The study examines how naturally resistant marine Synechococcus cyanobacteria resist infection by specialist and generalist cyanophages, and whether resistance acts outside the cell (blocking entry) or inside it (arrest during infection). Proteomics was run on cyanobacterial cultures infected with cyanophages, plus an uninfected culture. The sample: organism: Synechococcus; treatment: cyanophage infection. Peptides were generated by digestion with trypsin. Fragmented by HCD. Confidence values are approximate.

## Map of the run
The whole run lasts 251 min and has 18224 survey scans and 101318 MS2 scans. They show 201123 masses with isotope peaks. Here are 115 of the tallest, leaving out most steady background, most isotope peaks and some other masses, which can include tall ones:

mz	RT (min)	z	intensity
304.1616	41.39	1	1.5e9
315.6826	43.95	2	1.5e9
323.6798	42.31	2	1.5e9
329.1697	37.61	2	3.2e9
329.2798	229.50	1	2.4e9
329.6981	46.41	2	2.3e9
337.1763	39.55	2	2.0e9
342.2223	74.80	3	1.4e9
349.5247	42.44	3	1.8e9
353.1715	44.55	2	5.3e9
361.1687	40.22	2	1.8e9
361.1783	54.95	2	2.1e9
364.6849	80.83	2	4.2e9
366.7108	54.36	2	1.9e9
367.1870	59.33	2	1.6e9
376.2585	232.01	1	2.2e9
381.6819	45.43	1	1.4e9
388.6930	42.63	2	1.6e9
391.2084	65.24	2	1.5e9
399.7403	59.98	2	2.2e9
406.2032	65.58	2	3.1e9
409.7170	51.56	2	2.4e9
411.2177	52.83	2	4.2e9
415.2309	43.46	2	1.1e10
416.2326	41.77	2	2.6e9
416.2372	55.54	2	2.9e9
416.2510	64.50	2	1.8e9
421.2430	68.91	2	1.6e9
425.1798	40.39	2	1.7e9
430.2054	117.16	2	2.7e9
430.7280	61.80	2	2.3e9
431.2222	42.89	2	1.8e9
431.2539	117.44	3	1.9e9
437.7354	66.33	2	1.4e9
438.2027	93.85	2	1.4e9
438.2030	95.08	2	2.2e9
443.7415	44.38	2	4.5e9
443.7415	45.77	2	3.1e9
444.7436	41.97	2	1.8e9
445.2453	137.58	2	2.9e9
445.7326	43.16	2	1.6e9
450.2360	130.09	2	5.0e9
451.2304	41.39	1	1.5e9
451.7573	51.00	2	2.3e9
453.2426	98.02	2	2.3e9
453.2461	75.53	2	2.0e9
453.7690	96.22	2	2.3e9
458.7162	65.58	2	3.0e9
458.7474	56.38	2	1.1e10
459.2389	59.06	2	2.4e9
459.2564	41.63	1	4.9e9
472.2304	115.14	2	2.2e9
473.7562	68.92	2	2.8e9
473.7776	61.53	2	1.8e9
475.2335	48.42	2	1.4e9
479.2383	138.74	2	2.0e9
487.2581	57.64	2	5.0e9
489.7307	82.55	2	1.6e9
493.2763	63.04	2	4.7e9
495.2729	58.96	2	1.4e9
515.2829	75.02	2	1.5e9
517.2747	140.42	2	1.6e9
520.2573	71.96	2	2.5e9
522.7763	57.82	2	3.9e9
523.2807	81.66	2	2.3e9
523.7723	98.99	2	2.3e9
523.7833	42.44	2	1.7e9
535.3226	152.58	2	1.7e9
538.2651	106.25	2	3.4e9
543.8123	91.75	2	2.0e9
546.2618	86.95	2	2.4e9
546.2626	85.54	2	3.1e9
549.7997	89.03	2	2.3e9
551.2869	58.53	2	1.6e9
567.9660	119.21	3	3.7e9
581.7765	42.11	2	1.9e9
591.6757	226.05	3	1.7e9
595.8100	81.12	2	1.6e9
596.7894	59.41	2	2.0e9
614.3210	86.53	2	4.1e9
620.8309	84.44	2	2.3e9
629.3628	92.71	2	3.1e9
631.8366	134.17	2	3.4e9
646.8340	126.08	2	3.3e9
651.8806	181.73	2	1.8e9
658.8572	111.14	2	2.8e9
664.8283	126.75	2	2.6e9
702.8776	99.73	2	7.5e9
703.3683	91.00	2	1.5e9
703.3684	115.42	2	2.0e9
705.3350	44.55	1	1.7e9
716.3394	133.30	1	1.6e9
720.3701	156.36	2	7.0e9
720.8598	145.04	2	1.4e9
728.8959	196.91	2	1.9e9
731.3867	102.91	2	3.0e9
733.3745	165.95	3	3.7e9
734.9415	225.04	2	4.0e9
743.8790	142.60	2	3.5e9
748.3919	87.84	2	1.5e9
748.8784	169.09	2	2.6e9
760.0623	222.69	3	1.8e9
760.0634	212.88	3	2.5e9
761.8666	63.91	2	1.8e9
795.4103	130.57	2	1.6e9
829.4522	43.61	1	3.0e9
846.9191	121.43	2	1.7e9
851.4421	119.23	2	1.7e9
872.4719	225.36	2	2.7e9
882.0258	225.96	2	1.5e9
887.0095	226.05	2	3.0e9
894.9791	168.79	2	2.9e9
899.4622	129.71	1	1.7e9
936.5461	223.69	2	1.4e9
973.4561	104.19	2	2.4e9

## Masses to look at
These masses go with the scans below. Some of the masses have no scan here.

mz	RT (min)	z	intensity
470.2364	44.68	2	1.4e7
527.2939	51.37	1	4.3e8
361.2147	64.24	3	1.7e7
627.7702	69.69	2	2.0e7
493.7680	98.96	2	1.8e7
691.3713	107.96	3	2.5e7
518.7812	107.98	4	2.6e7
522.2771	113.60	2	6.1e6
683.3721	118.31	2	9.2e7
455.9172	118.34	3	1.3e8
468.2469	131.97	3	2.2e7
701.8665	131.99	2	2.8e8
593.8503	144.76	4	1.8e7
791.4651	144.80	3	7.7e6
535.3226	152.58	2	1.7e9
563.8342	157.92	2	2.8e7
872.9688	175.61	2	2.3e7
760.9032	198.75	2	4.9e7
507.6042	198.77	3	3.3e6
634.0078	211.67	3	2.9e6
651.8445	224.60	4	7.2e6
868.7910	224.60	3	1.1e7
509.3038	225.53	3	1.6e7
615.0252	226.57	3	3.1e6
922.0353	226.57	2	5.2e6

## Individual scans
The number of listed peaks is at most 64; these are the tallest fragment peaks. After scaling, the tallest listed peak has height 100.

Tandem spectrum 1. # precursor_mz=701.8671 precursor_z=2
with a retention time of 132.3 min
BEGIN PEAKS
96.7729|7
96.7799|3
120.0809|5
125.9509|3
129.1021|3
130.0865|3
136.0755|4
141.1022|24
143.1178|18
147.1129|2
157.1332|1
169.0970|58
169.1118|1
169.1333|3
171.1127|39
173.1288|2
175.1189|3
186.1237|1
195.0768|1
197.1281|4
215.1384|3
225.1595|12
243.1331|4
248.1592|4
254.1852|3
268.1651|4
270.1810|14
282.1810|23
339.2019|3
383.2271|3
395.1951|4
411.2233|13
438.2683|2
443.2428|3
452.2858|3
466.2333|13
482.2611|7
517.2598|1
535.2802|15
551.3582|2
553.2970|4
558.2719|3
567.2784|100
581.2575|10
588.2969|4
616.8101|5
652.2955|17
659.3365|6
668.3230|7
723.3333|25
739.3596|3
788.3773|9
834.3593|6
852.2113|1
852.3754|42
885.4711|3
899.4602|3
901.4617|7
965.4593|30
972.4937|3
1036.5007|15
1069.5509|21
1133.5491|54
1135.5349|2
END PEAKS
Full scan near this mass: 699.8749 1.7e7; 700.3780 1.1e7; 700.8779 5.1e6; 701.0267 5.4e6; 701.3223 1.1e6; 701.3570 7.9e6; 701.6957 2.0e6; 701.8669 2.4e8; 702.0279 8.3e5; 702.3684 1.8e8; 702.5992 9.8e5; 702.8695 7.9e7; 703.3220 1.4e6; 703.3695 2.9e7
Marked peaks: {"147.1129": "y1", "248.1592": "y2", "395.1951": "y3", "466.2333": "y4", "581.2575": "y5", "652.2955": "y6", "723.3333": "y7", "852.3754": "y8", "965.4593": "y9", "1036.5007": "y10", "1133.5491": "y11", "567.2784": "y11++", "616.8101": "y12++", "171.1127": "b2", "270.1810": "b3", "438.2683": "b5", "551.3582": "b6", "129.1021": "y1-H2O", "130.0865": "y1-NH3", "517.2598": "y5-CH4SO", "588.2969": "y6-CH4SO", "659.3365": "y7-CH4SO", "788.3773": "y8-CH4SO", "834.3593": "y8-H2O", "901.4617": "y9-CH4SO", "972.4937": "y10-CH4SO", "1069.5509": "y11-CH4SO", "535.2802": "y11-CH4SO++", "558.2719": "y11-H2O++", "143.1178": "a2", "141.1022": "internal PA-CO", "169.0970": "internal PA", "169.1333": "internal VP-CO", "197.1281": "internal VP", "215.1384": "internal IE-CO", "243.1331": "internal IE", "268.1651": "internal VPA", "282.1810": "internal PAI", "411.2233": "internal PAIE", "482.2611": "internal PAIEA", "553.2970": "internal PAIEAA"}
Candidate peptides:
  GLVPAIEAADAM(+15.99)TK (0.99)

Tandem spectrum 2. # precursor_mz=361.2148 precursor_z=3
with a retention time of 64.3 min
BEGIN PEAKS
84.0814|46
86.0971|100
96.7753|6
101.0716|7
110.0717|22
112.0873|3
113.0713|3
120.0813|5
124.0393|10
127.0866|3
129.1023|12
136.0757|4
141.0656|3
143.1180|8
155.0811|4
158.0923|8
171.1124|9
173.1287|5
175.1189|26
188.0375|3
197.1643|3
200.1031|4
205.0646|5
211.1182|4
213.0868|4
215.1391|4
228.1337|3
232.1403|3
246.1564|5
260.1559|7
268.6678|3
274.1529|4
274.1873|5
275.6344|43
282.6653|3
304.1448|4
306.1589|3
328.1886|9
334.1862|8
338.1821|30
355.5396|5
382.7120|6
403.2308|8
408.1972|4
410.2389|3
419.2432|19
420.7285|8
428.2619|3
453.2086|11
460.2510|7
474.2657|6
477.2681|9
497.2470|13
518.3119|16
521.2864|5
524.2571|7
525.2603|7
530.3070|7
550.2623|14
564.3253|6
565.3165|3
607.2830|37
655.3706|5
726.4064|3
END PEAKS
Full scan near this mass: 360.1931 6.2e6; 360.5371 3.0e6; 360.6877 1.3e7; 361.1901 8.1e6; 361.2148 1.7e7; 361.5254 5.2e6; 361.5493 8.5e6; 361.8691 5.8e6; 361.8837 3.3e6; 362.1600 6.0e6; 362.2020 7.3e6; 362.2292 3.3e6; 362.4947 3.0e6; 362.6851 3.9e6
Marked peaks: {"175.1189": "y1", "306.1589": "y2", "419.2432": "y3", "518.3119": "y4", "655.3706": "y5", "328.1886": "y5++", "726.4064": "y6", "420.7285": "y7++", "477.2681": "y8++", "564.3253": "b5", "282.6653": "b5++", "158.0923": "y1-NH3", "410.2389": "b4-NH3", "274.1529": "b5-NH3++", "355.5396": "precursor-NH3+++", "84.0814": "imm(K-NH3)", "86.0971": "imm(L/I)", "110.0717": "imm(H)", "112.0873": "imm(R-NH3)"}
Candidate peptides:
  KINAHVLMR (0.99)

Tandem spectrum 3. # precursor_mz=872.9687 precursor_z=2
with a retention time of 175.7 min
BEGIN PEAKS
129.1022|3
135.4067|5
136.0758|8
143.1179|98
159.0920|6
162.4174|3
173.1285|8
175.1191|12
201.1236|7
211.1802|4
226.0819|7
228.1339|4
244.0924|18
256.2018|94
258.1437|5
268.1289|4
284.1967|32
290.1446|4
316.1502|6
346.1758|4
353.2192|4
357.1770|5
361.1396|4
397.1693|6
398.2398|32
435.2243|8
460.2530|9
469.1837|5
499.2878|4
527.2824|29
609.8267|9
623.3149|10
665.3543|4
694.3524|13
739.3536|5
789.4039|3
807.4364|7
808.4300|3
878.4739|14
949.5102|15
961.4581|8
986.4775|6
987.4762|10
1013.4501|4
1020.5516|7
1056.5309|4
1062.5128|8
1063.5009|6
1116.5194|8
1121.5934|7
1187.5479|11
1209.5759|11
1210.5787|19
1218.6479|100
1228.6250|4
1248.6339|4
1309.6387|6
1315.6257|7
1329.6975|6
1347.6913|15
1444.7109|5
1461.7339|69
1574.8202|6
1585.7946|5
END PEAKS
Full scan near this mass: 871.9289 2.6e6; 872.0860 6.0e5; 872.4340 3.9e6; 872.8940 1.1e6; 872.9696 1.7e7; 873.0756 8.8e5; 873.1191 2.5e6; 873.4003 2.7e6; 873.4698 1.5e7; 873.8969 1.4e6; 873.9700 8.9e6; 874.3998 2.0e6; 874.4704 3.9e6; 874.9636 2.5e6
Marked peaks: {"175.1191": "y1", "290.1446": "y2", "460.2530": "y4", "623.3149": "y5", "694.3524": "y6", "807.4364": "y7", "878.4739": "y8", "949.5102": "y9", "1020.5516": "y10", "1121.5934": "y11", "1218.6479": "y12", "609.8267": "y12++", "1347.6913": "y13", "1461.7339": "y14", "1574.8202": "y15", "284.1967": "b2", "398.2398": "b3", "527.2824": "b4", "1444.7109": "y14-NH3", "143.1179": "a1", "256.2018": "a2", "499.2878": "a4", "226.0819": "internal NE-H2O", "228.1339": "internal IN", "244.0924": "internal NE", "357.1770": "internal INE", "136.0758": "imm(Y)"}
Candidate peptides:
  (+57.02)-IINEPTAAALAYGLDR (0.80)

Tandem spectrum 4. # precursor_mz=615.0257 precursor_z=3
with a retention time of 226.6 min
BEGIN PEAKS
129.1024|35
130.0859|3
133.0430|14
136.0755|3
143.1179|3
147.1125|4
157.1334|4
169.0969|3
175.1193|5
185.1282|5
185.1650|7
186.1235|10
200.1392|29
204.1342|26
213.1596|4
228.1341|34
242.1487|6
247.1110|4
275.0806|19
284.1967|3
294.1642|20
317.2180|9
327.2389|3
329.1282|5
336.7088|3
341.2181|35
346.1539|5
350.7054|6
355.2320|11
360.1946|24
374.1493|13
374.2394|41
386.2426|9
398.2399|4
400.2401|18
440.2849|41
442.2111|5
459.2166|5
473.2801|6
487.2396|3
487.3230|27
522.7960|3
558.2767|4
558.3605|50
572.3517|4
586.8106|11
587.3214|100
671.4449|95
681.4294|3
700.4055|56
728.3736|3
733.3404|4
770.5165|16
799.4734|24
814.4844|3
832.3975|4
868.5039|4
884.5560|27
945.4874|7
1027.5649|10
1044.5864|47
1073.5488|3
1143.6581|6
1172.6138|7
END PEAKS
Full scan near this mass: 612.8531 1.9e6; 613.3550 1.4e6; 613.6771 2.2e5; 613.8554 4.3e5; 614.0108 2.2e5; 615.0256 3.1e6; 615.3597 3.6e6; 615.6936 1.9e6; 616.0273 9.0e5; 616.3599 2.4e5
Marked peaks: {"147.1125": "y1", "204.1342": "y2", "374.2394": "y4", "487.3230": "y5", "558.3605": "y6", "671.4449": "y7", "770.5165": "y8", "884.5560": "y9", "1044.5864": "y10", "522.7960": "y10++", "1143.6581": "y11", "228.1341": "b2", "341.2181": "b3", "440.2849": "b4", "587.3214": "b5", "700.4055": "b6", "799.4734": "b7", "1073.5488": "b9", "1172.6138": "b10", "130.0859": "y1-NH3", "186.1235": "y2-H2O", "1027.5649": "y10-NH3", "129.1024": "a1", "200.1392": "a2", "157.1334": "internal AL-CO", "185.1282": "internal AL", "185.1650": "internal LV-CO", "213.1596": "internal LV", "247.1110": "internal VM(+15.99)", "275.0806": "internal C(+57.02)N", "284.1967": "internal ALV", "355.2320": "internal AIAV", "360.1946": "internal LVM(+15.99)", "374.1493": "internal VC(+57.02)N", "398.2399": "internal NVIA", "473.2801": "internal LVM(+15.99)I", "133.0430": "imm(C(cam))"}
Candidate peptides:
  (+57.02)-VALVM(+15.99)IVC(+57.02)NVIAIAVGK (0.75)

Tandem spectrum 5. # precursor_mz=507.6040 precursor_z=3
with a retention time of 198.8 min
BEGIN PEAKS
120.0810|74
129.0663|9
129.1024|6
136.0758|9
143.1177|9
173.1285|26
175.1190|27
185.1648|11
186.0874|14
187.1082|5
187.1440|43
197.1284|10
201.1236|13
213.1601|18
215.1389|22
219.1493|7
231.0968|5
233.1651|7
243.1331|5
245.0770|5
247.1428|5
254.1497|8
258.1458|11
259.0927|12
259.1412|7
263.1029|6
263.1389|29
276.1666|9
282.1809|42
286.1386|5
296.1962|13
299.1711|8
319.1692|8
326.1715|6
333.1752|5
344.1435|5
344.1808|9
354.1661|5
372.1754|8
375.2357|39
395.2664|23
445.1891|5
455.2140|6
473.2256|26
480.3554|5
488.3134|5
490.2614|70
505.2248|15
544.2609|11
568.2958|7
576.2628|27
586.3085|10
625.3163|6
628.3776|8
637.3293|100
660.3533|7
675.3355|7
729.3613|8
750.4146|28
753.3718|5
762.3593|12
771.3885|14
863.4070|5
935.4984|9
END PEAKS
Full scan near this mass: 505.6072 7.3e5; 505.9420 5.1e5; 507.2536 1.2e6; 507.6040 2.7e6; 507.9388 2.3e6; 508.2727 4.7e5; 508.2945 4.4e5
Marked peaks: {"175.1190": "y1", "276.1666": "y2", "375.2357": "y3", "490.2614": "y4", "637.3293": "y5", "319.1692": "y5++", "750.4146": "y6", "935.4984": "y8", "215.1389": "b2", "344.1808": "b3", "473.2256": "b4", "586.3085": "b5", "771.3885": "b7", "259.1412": "y2-NH3", "197.1284": "b2-H2O", "326.1715": "b3-H2O", "455.2140": "b4-H2O", "568.2958": "b5-H2O", "625.3163": "b6-H2O", "753.3718": "b7-H2O", "187.1440": "a2", "173.1285": "internal VT-CO", "186.0874": "internal GQ", "201.1236": "internal VT", "231.0968": "internal EE-CO", "243.1331": "internal LE", "259.0927": "internal EE", "263.1029": "internal FD", "299.1711": "internal IGQ", "354.1661": "internal LEE-H2O", "372.1754": "internal LEE", "120.0810": "imm(F)"}
Candidate peptides:
  TLEEIGQIFDVTR (0.99)

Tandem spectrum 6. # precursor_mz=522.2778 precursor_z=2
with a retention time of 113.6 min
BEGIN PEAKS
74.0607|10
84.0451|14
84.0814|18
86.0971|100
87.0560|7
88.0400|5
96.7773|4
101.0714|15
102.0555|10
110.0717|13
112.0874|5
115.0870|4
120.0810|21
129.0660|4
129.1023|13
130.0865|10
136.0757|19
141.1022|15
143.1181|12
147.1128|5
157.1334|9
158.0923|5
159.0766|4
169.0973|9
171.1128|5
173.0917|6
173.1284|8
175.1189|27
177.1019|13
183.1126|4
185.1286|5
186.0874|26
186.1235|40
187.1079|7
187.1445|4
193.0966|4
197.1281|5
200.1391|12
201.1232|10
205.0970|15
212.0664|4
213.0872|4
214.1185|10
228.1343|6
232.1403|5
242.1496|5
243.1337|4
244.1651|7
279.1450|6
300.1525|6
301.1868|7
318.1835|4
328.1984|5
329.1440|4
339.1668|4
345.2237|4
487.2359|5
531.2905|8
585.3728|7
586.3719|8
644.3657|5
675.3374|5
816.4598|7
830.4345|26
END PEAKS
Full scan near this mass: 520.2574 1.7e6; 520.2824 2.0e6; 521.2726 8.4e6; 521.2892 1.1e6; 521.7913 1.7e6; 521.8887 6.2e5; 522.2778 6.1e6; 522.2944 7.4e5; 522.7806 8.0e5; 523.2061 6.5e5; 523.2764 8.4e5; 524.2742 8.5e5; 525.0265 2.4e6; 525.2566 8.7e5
Marked peaks: {"175.1189": "y1", "345.2237": "y3", "531.2905": "y5", "644.3657": "y6", "830.4345": "y8", "214.1185": "b2", "329.1440": "b3", "158.0923": "y1-NH3", "328.1984": "y3-NH3", "87.0560": "a1", "186.1235": "a2", "300.1525": "internal DAL", "86.0971": "imm(L/I)", "88.0400": "imm(D)", "112.0874": "imm(R-NH3)"}
Candidate peptides:
  (+57.02)-GVDALADAVR (0.65)

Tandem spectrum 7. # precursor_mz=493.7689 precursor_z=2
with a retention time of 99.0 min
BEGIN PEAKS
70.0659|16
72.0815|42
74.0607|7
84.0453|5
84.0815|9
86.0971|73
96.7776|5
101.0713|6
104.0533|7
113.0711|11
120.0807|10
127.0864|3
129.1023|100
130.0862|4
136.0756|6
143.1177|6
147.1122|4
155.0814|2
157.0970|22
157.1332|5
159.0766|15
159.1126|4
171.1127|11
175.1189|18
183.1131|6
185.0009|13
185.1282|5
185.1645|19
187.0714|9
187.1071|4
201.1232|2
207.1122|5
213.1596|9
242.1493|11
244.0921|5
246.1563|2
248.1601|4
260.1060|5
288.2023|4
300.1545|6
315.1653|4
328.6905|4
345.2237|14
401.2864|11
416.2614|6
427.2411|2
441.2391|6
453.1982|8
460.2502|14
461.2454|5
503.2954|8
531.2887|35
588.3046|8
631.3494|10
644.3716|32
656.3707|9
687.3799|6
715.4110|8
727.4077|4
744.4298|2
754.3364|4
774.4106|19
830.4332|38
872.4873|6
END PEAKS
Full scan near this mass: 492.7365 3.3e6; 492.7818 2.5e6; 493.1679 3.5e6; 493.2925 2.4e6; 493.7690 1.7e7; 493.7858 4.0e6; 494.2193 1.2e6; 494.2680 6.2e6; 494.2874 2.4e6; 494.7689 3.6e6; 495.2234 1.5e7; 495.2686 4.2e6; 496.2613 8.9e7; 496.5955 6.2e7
Marked peaks: {"175.1189": "y1", "345.2237": "y3", "460.2502": "y4", "531.2887": "y5", "644.3716": "y6", "715.4110": "y7", "830.4332": "y8", "157.0970": "b2", "129.1023": "a2", "143.1177": "internal AV-CO", "157.1332": "internal AL-CO", "159.0766": "internal DA-CO", "171.1127": "internal AV", "185.1282": "internal AL", "187.0714": "internal DA", "300.1545": "internal DAL", "72.0815": "imm(V)", "86.0971": "imm(L/I)"}
Candidate peptides:
  GVDALADAVR (0.95)

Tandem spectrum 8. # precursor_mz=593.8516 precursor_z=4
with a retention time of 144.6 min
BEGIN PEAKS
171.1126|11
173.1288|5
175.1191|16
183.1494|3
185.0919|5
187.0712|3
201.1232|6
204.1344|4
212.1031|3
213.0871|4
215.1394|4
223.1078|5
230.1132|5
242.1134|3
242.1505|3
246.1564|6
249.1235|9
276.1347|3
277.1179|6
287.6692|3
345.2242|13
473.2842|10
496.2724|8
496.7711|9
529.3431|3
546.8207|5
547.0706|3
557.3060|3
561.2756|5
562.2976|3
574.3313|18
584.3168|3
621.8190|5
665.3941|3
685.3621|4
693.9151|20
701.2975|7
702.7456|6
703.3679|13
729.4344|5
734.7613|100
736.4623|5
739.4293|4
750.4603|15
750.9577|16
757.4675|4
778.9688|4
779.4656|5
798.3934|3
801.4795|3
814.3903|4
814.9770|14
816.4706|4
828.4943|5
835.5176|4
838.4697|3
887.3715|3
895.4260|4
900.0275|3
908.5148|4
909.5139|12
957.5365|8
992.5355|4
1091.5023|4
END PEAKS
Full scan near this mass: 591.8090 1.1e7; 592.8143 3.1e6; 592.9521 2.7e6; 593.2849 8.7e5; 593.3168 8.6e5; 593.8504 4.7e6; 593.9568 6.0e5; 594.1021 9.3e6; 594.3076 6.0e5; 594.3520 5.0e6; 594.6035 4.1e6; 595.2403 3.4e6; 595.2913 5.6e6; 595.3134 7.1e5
Marked peaks: {"175.1191": "y1", "246.1564": "y2", "345.2242": "y3", "473.2842": "y4", "574.3313": "y5", "287.6692": "y5++", "703.3679": "y6", "734.7613": "y20+++", "171.1126": "b2", "750.4603": "b14++", "778.9688": "b15++", "835.5176": "b16++", "900.0275": "b17++", "557.3060": "y5-NH3", "685.3621": "y6-H2O", "212.1031": "internal TQ-H2O", "230.1132": "internal TQ", "750.9577": "b14++ M+1", "779.4656": "b15++ M+1"}
Candidate peptides:
  AVPLLRPERPLVGTGLETQVAR (0.90)

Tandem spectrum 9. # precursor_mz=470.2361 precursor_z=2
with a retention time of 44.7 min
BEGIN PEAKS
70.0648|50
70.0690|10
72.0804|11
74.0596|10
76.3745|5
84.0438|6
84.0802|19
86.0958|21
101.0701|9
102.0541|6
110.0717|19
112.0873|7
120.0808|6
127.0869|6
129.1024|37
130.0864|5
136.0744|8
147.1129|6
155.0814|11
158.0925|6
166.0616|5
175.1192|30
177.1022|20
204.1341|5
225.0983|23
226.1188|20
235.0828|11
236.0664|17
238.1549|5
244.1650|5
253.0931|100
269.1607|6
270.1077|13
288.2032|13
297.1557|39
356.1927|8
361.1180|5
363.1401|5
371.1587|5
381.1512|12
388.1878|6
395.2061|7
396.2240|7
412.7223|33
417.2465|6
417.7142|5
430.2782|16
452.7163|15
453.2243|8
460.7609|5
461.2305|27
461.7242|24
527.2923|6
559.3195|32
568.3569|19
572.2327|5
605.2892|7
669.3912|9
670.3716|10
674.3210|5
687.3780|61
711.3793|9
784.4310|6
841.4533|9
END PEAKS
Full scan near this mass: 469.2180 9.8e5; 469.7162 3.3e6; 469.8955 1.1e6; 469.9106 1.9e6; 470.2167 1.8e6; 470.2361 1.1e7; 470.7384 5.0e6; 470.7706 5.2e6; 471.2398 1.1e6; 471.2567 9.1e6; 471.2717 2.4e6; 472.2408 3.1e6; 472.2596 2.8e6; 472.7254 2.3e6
Marked peaks: no assignments
Candidate peptides: none found

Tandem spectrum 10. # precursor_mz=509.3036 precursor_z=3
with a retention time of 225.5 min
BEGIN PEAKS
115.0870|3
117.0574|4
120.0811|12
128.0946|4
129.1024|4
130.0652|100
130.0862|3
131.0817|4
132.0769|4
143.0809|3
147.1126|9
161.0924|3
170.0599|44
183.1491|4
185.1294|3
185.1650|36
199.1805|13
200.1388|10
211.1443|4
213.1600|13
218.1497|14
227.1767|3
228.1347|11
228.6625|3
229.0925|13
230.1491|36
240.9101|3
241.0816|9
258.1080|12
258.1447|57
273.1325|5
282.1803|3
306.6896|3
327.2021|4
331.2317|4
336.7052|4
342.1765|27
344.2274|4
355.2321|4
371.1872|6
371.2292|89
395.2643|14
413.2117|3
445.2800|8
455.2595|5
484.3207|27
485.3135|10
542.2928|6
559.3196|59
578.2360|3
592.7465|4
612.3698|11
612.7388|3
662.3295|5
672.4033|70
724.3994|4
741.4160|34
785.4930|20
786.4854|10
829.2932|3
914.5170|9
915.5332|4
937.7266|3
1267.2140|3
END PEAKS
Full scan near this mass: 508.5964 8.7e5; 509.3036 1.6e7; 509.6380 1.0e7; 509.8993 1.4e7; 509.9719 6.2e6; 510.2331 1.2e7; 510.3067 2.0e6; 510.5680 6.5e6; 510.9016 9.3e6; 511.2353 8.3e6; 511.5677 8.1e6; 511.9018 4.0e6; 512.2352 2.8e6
Marked peaks: {"147.1126": "y1", "218.1497": "y2", "331.2317": "y3", "445.2800": "y4", "559.3196": "y5", "672.4033": "y6", "336.7052": "y6++", "785.4930": "y7", "258.1447": "b2", "371.2292": "b3", "612.3698": "b5", "741.4160": "b6", "129.1024": "y1-H2O", "130.0862": "y1-NH3", "200.1388": "y2-H2O", "542.2928": "y5-NH3", "131.0817": "a1", "230.1491": "a2", "185.1294": "internal IA", "185.1650": "internal VL-CO", "199.1805": "internal LI-CO", "213.1600": "internal VL", "227.1767": "internal LI", "228.1347": "internal IN", "229.0925": "internal NN", "258.1080": "internal QE", "342.1765": "internal INN", "355.2321": "internal LIQ", "413.2117": "internal NNIA", "455.2595": "internal LINN"}
Candidate peptides:
  (+57.02)-TVLIQELINNIAK (0.70)

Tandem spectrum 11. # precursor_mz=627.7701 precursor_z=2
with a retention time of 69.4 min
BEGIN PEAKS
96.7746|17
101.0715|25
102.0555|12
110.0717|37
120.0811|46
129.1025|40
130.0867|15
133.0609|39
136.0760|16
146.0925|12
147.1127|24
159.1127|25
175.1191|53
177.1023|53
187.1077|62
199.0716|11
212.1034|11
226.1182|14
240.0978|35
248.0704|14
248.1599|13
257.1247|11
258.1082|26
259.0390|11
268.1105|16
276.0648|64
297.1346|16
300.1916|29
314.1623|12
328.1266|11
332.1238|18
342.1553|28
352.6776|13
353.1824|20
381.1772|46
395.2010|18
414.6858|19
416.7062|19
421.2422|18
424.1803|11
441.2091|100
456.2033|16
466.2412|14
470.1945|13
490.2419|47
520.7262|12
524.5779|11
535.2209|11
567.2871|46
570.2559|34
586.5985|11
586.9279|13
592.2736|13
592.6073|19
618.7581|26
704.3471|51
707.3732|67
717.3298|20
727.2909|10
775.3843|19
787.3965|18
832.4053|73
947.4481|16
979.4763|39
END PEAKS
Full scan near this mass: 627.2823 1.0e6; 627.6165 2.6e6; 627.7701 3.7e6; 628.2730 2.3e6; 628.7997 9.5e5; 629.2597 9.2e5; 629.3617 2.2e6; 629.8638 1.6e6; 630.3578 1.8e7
Marked peaks: no assignments
Candidate peptides: no reliable match

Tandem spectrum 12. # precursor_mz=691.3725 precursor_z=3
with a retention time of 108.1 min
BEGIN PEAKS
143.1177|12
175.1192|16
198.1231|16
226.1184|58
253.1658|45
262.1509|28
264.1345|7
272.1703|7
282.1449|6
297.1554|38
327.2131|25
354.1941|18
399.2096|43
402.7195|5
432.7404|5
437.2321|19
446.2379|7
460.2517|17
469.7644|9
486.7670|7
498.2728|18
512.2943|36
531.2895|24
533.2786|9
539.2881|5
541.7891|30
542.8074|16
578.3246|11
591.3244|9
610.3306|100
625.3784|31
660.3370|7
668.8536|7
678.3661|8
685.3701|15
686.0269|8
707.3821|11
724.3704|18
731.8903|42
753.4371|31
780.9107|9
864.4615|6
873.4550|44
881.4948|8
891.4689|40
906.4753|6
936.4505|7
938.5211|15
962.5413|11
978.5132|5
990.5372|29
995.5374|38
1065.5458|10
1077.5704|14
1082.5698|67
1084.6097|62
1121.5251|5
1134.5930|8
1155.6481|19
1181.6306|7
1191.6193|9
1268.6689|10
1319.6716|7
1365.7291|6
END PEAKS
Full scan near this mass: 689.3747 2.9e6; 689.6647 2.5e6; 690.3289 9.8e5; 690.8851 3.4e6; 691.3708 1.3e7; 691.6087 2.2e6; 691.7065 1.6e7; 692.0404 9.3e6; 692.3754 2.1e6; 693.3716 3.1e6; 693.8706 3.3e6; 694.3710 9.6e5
Marked peaks: {"175.1192": "y1", "262.1509": "y2", "399.2096": "y3", "512.2943": "y4", "625.3784": "y5", "753.4371": "y6", "881.4948": "y7", "938.5211": "y8", "469.7644": "y8++", "995.5374": "y9", "498.2728": "y9++", "1082.5698": "y10", "541.7891": "y10++", "1181.6306": "y11", "591.3244": "y11++", "1268.6689": "y12", "1365.7291": "y13", "731.8903": "y14++", "873.4550": "y17++", "327.2131": "b2", "610.3306": "b5", "707.3821": "b6", "354.1941": "b6++", "402.7195": "b7++", "891.4689": "b8", "446.2379": "b8++", "990.5372": "b9", "1077.5704": "b10", "539.2881": "b10++", "1134.5930": "b11", "1191.6193": "b12", "1319.6716": "b13", "660.3370": "b13++", "724.3704": "b14++", "780.9107": "b15++", "864.4615": "y7-NH3", "432.7404": "y7-NH3++", "978.5132": "y9-NH3", "1065.5458": "y10-NH3", "533.2786": "y10-NH3++", "297.1554": "b5-NH3++", "437.2321": "b8-H2O++", "486.7670": "b9-H2O++", "143.1177": "a1", "962.5413": "a9", "685.3701": "precursor-H2O+++", "264.1345": "internal PPS-H2O", "282.1449": "internal PPS"}
Candidate peptides:
  (+57.02)-LRPGEPPSVSGGQQLLHSR (0.70)

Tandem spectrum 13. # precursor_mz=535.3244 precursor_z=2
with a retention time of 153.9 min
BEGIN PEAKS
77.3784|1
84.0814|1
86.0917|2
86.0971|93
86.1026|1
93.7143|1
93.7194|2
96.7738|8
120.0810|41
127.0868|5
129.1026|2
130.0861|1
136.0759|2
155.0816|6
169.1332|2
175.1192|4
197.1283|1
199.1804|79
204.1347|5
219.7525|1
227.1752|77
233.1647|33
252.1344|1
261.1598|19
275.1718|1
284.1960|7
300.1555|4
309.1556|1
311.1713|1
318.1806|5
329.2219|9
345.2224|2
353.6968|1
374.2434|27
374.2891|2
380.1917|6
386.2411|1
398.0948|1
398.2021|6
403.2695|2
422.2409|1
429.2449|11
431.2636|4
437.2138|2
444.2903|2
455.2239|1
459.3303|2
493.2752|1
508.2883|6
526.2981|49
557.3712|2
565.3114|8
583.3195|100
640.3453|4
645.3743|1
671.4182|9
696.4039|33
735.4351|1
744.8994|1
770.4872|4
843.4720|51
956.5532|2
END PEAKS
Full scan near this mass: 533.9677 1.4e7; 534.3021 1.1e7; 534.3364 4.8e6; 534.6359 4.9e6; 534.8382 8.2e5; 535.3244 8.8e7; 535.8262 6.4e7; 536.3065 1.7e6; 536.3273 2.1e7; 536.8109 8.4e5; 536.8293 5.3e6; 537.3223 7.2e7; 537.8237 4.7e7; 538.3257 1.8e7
Marked peaks: {"204.1347": "y2", "275.1718": "y3", "429.2449": "y5", "526.2981": "y6", "583.3195": "y7", "696.4039": "y8", "843.4720": "y9", "422.2409": "y9++", "956.5532": "y10", "227.1752": "b2", "374.2434": "b3", "129.1026": "y1-H2O", "130.0861": "y1-NH3", "199.1804": "a2", "127.0868": "internal GP-CO", "155.0816": "internal GP", "233.1647": "internal LF-CO", "252.1344": "internal GPP", "261.1598": "internal LF", "309.1556": "internal GPPG", "318.1806": "internal FLG", "380.1917": "internal PPGAG", "431.2636": "internal LFLG", "84.0814": "imm(K-NH3)", "86.0971": "imm(L/I)", "120.0810": "imm(F)"}
Candidate peptides:
  LLFLGPPGAGK (0.65)
  LLFIGPPGAGK (0.30)
Leucine and isoleucine cannot be told apart here.

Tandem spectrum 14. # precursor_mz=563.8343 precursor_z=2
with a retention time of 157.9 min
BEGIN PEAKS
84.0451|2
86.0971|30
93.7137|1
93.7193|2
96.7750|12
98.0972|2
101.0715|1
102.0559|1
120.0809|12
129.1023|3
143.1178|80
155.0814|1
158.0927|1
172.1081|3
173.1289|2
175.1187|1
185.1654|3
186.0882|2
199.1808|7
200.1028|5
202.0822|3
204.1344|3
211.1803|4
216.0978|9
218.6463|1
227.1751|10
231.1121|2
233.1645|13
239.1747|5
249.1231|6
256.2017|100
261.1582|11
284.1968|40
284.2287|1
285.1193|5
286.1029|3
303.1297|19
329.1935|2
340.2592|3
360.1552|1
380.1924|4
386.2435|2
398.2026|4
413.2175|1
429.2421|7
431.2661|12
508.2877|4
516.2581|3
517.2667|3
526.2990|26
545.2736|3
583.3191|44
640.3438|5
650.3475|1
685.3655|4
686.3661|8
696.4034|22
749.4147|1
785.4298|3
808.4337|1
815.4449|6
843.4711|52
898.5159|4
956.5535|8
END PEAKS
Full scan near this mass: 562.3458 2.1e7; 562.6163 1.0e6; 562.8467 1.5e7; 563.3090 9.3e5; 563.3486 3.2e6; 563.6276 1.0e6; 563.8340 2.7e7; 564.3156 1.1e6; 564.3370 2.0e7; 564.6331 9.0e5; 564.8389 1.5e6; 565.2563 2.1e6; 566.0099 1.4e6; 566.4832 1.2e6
Marked peaks: {"204.1344": "y2", "429.2421": "y5", "526.2990": "y6", "583.3191": "y7", "696.4034": "y8", "843.4711": "y9", "956.5535": "y10", "284.1968": "b2", "431.2661": "b3", "129.1023": "y1-H2O", "143.1178": "a1", "256.2017": "a2", "155.0814": "internal GP", "186.0882": "internal GAG", "233.1645": "internal LF-CO", "261.1582": "internal LF", "380.1924": "internal PPGAG", "86.0971": "imm(L/I)", "120.0809": "imm(F)"}
Candidate peptides:
  (+57.02)-LLFLGPPGAGK (0.80)
  (+57.02)-LLFIGPPGAGK (0.05)
  (+57.02)-LIFLGPPGAGK (0.05)
Leucine and isoleucine cannot be told apart here.

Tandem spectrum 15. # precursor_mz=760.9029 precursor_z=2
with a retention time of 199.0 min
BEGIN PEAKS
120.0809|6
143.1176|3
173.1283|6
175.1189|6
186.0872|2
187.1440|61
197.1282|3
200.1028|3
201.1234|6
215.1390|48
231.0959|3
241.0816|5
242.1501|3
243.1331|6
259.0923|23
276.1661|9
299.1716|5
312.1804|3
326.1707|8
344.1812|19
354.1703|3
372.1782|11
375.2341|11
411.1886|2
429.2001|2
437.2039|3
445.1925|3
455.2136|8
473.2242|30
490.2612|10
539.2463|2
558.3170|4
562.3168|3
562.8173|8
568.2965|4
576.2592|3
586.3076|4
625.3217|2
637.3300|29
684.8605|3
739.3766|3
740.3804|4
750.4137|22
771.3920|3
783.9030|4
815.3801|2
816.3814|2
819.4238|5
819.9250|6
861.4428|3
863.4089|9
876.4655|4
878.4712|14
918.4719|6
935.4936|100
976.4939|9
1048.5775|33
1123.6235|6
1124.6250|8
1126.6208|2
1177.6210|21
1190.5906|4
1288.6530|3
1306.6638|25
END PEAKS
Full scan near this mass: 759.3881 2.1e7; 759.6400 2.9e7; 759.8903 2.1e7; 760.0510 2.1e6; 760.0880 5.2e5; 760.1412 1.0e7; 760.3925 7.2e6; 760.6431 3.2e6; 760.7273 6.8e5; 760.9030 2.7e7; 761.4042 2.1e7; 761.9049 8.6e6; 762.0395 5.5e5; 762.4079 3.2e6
Same neutral mass as scan 5, at another charge and at about the same time. Recurring here: scan 5's b7, y1, y2, y3, y4, y5, y6 and y8.
Marked peaks: {"175.1189": "y1", "276.1661": "y2", "375.2341": "y3", "490.2612": "y4", "637.3300": "y5", "750.4137": "y6", "878.4712": "y7", "935.4936": "y8", "1048.5775": "y9", "1177.6210": "y10", "1306.6638": "y11", "215.1390": "b2", "344.1812": "b3", "473.2242": "b4", "586.3076": "b5", "771.3920": "b7", "861.4428": "y7-NH3", "918.4719": "y8-NH3", "1288.6530": "y11-H2O", "197.1282": "b2-H2O", "326.1707": "b3-H2O", "455.2136": "b4-H2O", "568.2965": "b5-H2O", "625.3217": "b6-H2O", "187.1440": "a2", "558.3170": "a5", "173.1283": "internal VT-CO", "186.0872": "internal GQ", "201.1234": "internal VT", "231.0959": "internal EE-CO", "241.0816": "internal EE-H2O", "242.1501": "internal QI", "243.1331": "internal LE", "259.0923": "internal EE", "299.1716": "internal IGQ", "372.1782": "internal LEE", "429.2001": "internal EEIG", "120.0809": "imm(F)"}
Candidate peptides:
  TLEEIGQIFDVTR (0.99)

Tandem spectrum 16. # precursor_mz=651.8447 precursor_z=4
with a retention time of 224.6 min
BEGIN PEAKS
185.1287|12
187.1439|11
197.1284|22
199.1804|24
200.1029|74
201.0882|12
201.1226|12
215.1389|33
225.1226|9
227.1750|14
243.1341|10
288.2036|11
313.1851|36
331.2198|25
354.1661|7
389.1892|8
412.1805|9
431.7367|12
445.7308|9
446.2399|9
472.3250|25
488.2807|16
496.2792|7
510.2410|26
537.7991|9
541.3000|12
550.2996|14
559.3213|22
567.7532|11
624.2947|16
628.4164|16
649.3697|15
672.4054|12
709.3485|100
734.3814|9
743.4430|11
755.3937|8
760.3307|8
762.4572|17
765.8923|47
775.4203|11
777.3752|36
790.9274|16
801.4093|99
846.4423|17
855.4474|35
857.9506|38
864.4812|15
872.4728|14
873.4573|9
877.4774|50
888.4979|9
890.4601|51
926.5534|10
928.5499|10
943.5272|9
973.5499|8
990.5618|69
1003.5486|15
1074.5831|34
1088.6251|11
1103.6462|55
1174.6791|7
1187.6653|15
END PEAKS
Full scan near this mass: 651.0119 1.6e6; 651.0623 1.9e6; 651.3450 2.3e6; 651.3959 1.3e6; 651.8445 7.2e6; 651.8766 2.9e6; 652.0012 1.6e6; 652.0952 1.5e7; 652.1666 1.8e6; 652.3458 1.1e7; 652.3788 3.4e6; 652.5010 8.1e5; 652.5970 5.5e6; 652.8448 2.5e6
Marked peaks: {"331.2198": "y2", "510.2410": "y8++", "567.7532": "y9++", "624.2947": "y10++", "709.3485": "y12++", "765.8923": "y13++", "801.4093": "y14++", "777.3752": "b6", "389.1892": "b6++", "890.4601": "b7", "445.7308": "b7++", "1003.5486": "b8", "1074.5831": "b9", "537.7991": "b9++", "1187.6653": "b10"}
Candidate peptides:
  YKELQDIIAILGLDELSEDDRR (0.99)

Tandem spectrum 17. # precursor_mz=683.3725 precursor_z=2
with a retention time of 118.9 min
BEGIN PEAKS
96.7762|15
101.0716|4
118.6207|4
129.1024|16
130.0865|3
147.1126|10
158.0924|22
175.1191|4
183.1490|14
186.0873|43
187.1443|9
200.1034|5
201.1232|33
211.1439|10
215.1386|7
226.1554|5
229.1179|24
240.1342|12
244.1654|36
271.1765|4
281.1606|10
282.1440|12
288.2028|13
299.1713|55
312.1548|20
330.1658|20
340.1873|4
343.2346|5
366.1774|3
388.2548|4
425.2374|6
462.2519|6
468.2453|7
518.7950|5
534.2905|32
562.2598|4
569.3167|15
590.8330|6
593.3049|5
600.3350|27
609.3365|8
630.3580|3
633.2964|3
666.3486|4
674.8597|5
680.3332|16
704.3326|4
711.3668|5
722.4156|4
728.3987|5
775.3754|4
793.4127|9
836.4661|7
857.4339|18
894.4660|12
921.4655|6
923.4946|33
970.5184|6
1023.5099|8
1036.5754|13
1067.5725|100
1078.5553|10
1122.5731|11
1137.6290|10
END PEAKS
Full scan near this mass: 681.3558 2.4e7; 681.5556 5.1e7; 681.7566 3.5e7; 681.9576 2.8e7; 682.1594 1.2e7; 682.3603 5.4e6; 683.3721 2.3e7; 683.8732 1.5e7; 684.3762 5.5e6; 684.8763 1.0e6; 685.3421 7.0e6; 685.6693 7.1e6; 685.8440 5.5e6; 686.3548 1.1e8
Marked peaks: {"147.1126": "y1", "244.1654": "y2", "343.2346": "y3", "609.3365": "y5", "722.4156": "y6", "836.4661": "y7", "1137.6290": "y10", "569.3167": "y10++", "229.1179": "b2", "894.4660": "b8", "1023.5099": "b9", "1122.5731": "b10", "129.1024": "y1-H2O", "130.0865": "y1-NH3", "226.1554": "y2-H2O", "201.1232": "a2", "674.8597": "precursor-NH3++", "366.1774": "internal HEV"}
Candidate peptides:
  DLSLTNIHEVPK (0.99)

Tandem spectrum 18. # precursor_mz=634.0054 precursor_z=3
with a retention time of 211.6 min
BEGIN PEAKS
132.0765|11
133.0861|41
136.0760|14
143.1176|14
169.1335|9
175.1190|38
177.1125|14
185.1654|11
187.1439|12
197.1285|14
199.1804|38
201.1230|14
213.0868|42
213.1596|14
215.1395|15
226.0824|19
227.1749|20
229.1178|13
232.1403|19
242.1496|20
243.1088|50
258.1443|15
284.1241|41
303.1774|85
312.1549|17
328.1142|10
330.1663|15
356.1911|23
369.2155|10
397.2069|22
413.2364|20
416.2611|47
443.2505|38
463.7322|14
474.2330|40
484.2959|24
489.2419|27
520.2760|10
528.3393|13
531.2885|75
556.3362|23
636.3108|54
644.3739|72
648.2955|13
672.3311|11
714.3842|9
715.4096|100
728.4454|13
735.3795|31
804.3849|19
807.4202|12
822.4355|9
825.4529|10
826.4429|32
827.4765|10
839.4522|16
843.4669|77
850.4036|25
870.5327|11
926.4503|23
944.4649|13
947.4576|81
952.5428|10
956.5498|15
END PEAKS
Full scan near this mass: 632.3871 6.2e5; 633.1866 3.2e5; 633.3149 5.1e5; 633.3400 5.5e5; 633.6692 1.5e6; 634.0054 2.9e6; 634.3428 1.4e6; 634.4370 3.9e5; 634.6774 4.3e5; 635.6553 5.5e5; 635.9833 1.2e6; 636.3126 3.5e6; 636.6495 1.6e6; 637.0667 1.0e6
Marked peaks: {"175.1190": "y1", "232.1403": "y2", "303.1774": "y3", "416.2611": "y4", "531.2885": "y5", "644.3739": "y6", "715.4096": "y7", "843.4669": "y8", "956.5498": "y9", "243.1088": "b2", "356.1911": "b3", "714.3842": "b7", "944.4649": "b9", "825.4529": "y8-H2O", "826.4429": "y8-NH3", "413.2364": "y8-H2O++", "226.0824": "b2-NH3", "926.4503": "b9-H2O", "187.1439": "internal LT-CO", "197.1285": "internal LT-H2O", "201.1230": "internal SL", "215.1395": "internal LT", "229.1178": "internal ID", "242.1496": "internal QI", "258.1443": "internal IGS"}
Candidate peptides:
  NQIGSLTETLQAIDLAGR (0.90)

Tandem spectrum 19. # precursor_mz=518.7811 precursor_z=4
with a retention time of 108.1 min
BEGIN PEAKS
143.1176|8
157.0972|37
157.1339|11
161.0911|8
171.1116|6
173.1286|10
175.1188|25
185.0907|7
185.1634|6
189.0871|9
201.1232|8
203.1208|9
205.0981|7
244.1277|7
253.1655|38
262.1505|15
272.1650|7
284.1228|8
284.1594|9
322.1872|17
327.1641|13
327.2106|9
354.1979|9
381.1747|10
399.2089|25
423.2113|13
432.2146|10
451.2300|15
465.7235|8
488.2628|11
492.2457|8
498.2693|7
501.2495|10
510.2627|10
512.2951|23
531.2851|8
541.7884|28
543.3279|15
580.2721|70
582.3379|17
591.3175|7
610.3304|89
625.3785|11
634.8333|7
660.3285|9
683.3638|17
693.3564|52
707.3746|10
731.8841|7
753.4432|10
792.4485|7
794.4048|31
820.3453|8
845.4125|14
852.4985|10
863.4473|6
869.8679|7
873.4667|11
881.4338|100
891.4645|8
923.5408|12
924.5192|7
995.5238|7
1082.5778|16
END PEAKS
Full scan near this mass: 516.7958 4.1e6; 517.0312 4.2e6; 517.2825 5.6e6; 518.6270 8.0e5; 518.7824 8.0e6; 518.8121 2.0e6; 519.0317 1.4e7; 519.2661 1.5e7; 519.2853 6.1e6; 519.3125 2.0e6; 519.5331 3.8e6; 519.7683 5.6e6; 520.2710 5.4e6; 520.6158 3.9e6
Marked peaks: {"175.1188": "y1", "262.1505": "y2", "399.2089": "y3", "512.2951": "y4", "625.3785": "y5", "753.4432": "y6", "995.5238": "y9", "498.2693": "y9++", "1082.5778": "y10", "541.7884": "y10++", "591.3175": "y11++", "634.8333": "y12++", "683.3638": "y13++", "731.8841": "y14++", "488.2628": "y14+++", "531.2851": "y15+++", "873.4667": "y17++", "171.1116": "b1", "327.2106": "b2", "610.3304": "b5", "707.3746": "b6", "354.1979": "b6++", "891.4645": "b8", "660.3285": "b13++", "143.1176": "a1", "582.3379": "a5", "244.1277": "internal VSG", "284.1228": "internal PGE", "284.1594": "internal PSV", "381.1747": "internal PGEP"}
Candidate peptides:
  (+57.02)-LRPGEPPSVSGGQQLLHSR (0.55)
  LRPGE(+57.02)PPSVSGGQQLLHSR (0.15)
The doubt is over which residue is modified.

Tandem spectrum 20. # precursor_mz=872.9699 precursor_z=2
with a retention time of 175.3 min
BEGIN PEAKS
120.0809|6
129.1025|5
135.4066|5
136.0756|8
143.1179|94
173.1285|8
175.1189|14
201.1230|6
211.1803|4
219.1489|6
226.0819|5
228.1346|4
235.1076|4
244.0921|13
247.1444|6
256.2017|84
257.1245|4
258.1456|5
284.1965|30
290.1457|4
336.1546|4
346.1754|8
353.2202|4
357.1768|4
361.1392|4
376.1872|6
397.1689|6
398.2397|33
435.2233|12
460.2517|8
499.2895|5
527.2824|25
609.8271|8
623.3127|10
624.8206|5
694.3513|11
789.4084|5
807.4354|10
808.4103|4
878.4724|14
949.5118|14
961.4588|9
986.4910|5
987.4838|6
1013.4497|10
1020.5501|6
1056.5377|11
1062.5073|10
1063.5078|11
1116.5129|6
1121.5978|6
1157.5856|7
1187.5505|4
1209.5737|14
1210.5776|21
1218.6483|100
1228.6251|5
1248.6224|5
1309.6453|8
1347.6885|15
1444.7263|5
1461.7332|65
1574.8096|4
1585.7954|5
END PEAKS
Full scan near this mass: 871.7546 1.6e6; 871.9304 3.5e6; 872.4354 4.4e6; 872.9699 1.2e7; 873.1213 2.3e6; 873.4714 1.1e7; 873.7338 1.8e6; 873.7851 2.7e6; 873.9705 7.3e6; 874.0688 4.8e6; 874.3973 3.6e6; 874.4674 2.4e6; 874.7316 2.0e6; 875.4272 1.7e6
Marked peaks: {"175.1189": "y1", "290.1457": "y2", "460.2517": "y4", "623.3127": "y5", "694.3513": "y6", "807.4354": "y7", "878.4724": "y8", "949.5118": "y9", "1020.5501": "y10", "1121.5978": "y11", "1218.6483": "y12", "609.8271": "y12++", "1347.6885": "y13", "1461.7332": "y14", "1574.8096": "y15", "284.1965": "b2", "398.2397": "b3", "527.2824": "b4", "143.1179": "a1", "256.2017": "a2", "499.2895": "a4", "226.0819": "internal NE-H2O", "228.1346": "internal IN", "235.1076": "internal AY", "244.0921": "internal NE", "357.1768": "internal INE", "136.0756": "imm(Y)"}
Candidate peptides:
  (+57.02)-IINEPTAAALAYGLDR (0.80)

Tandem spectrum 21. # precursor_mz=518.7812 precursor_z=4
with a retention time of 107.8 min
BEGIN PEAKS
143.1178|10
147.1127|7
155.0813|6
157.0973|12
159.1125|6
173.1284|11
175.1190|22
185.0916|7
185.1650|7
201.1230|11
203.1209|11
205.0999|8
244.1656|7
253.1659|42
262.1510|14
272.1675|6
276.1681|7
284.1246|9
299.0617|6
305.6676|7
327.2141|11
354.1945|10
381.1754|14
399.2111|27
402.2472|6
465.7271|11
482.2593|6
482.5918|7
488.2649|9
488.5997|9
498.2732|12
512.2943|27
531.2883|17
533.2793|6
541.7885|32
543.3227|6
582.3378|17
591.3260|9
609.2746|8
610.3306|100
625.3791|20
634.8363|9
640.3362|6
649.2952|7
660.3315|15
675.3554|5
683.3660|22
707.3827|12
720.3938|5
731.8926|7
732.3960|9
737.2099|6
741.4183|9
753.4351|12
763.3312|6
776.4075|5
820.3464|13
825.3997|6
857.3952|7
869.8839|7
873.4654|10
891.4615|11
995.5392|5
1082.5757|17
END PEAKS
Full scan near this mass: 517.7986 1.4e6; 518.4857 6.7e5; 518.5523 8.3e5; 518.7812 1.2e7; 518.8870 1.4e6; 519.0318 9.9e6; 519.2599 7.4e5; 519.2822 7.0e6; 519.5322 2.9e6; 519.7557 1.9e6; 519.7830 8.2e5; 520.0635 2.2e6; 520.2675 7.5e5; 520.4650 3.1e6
Marked peaks: {"175.1190": "y1", "262.1510": "y2", "399.2111": "y3", "512.2943": "y4", "625.3791": "y5", "753.4351": "y6", "995.5392": "y9", "498.2732": "y9++", "1082.5757": "y10", "541.7885": "y10++", "591.3260": "y11++", "634.8363": "y12++", "683.3660": "y13++", "731.8926": "y14++", "488.2649": "y14+++", "327.2141": "b2", "610.3306": "b5", "305.6676": "b5++", "707.3827": "b6", "354.1945": "b6++", "891.4615": "b8", "660.3315": "b13++", "533.2793": "y10-NH3++", "143.1178": "a1", "582.3378": "a5", "155.0813": "internal PG", "157.0973": "internal PS-CO", "185.0916": "internal PS", "284.1246": "internal PGE", "381.1754": "internal PGEP", "488.5997": "y14+++ M+1", "732.3960": "y14++ M+1"}
Candidate peptides:
  (+57.02)-LRPGEPPSVSGGQQLLHSR (0.35)
  LRPGE(+57.02)PPSVSGGQQLLHSR (0.20)
The doubt is over which residue is modified.

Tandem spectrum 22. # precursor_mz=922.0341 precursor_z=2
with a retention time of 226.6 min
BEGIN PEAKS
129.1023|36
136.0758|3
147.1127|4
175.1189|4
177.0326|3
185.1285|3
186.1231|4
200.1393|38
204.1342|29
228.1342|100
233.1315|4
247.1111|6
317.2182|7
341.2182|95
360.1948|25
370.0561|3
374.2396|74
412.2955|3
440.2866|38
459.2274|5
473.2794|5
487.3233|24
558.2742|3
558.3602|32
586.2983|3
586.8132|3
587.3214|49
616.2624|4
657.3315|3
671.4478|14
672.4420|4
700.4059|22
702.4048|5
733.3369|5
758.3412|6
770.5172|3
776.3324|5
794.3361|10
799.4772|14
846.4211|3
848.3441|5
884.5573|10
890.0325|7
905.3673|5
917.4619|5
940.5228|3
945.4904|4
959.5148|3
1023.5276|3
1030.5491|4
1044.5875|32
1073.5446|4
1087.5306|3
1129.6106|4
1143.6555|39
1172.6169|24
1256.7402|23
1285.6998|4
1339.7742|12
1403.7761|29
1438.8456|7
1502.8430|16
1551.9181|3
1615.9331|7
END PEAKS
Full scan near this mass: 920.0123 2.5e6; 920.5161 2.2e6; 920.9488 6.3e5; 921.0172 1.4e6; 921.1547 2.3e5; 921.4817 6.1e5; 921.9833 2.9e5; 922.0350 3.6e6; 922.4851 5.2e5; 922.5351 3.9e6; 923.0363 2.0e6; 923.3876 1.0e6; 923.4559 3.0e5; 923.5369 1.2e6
Marked peaks: {"147.1127": "y1", "204.1342": "y2", "374.2396": "y4", "487.3233": "y5", "558.3602": "y6", "671.4478": "y7", "770.5172": "y8", "884.5573": "y9", "1044.5875": "y10", "1143.6555": "y11", "1256.7402": "y12", "1403.7761": "y13", "1502.8430": "y14", "1615.9331": "y15", "228.1342": "b2", "341.2182": "b3", "440.2866": "b4", "587.3214": "b5", "700.4059": "b6", "799.4772": "b7", "1073.5446": "b9", "1172.6169": "b10", "1285.6998": "b11", "186.1231": "y2-H2O", "1339.7742": "y13-CH4SO", "1438.8456": "y14-CH4SO", "129.1023": "a1", "200.1393": "a2", "890.0325": "precursor-CH4SO++", "185.1285": "internal AL", "247.1111": "internal VM(+15.99)", "360.1948": "internal LVM(+15.99)", "473.2794": "internal LVM(+15.99)I"}
Candidate peptides:
  (+57.02)-VALVM(+15.99)IVC(+57.02)NVIAIAVGK (0.75)

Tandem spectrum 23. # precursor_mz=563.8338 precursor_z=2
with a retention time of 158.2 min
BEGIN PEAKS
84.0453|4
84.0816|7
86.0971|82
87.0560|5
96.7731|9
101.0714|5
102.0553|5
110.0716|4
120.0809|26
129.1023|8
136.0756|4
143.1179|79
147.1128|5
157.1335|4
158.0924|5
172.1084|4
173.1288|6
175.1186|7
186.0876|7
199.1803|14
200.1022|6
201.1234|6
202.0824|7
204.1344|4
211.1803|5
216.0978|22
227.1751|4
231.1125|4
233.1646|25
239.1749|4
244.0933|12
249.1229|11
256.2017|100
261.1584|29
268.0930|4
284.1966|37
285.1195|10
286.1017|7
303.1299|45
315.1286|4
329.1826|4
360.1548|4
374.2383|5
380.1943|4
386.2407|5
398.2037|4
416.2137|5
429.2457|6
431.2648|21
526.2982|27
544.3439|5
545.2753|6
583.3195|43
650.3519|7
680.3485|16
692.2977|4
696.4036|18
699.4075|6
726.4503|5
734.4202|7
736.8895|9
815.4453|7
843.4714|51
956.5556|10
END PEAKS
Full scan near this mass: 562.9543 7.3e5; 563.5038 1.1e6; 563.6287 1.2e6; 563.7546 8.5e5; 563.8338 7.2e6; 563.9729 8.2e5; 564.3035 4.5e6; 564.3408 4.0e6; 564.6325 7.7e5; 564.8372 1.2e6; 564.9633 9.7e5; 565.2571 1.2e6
Marked peaks: {"147.1128": "y1", "204.1344": "y2", "429.2457": "y5", "526.2982": "y6", "583.3195": "y7", "696.4036": "y8", "843.4714": "y9", "956.5556": "y10", "284.1966": "b2", "431.2648": "b3", "544.3439": "b4", "129.1023": "y1-H2O", "143.1179": "a1", "256.2017": "a2", "186.0876": "internal GAG", "233.1646": "internal LF-CO", "261.1584": "internal LF", "380.1943": "internal PPGAG", "84.0816": "imm(K-NH3)", "86.0971": "imm(L/I)", "120.0809": "imm(F)"}
Candidate peptides:
  (+57.02)-LLFLGPPGAGK (0.80)
  (+57.02)-LLFIGPPGAGK (0.05)
  (+57.02)-LIFLGPPGAGK (0.05)
Leucine and isoleucine cannot be told apart here.

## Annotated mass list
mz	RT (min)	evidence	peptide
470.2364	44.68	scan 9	unassigned
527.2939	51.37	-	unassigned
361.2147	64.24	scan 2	KINAHVLMR
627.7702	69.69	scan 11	unassigned
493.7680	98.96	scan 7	GVDALADAVR
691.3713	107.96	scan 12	(+57.02)-LRPGEPPSVSGGQQLLHSR (uncertain)
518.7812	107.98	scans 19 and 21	(+57.02)-LRPGEPPSVSGGQQLLHSR (uncertain)
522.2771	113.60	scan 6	(+57.02)-GVDALADAVR (uncertain)
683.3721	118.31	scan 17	DLSLTNIHEVPK
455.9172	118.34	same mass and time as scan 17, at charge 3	DLSLTNIHEVPK
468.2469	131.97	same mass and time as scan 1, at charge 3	GLVPAIEAADAM(+15.99)TK
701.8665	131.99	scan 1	GLVPAIEAADAM(+15.99)TK
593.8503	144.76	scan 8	AVPLLRPERPLVGTGLETQVAR
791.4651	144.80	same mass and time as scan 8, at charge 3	AVPLLRPERPLVGTGLETQVAR
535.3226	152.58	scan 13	LLFLGPPGAGK (I or L uncertain)
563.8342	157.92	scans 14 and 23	(+57.02)-LLFLGPPGAGK (I or L uncertain)
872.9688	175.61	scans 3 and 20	(+57.02)-IINEPTAAALAYGLDR (uncertain)
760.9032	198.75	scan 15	TLEEIGQIFDVTR
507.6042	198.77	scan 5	TLEEIGQIFDVTR
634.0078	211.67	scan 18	NQIGSLTETLQAIDLAGR
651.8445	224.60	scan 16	YKELQDIIAILGLDELSEDDRR
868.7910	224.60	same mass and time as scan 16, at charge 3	YKELQDIIAILGLDELSEDDRR
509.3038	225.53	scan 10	(+57.02)-TVLIQELINNIAK (uncertain)
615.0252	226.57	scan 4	(+57.02)-VALVM(+15.99)IVC(+57.02)NVIAIAVGK (uncertain)
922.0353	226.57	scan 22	(+57.02)-VALVM(+15.99)IVC(+57.02)NVIAIAVGK (uncertain)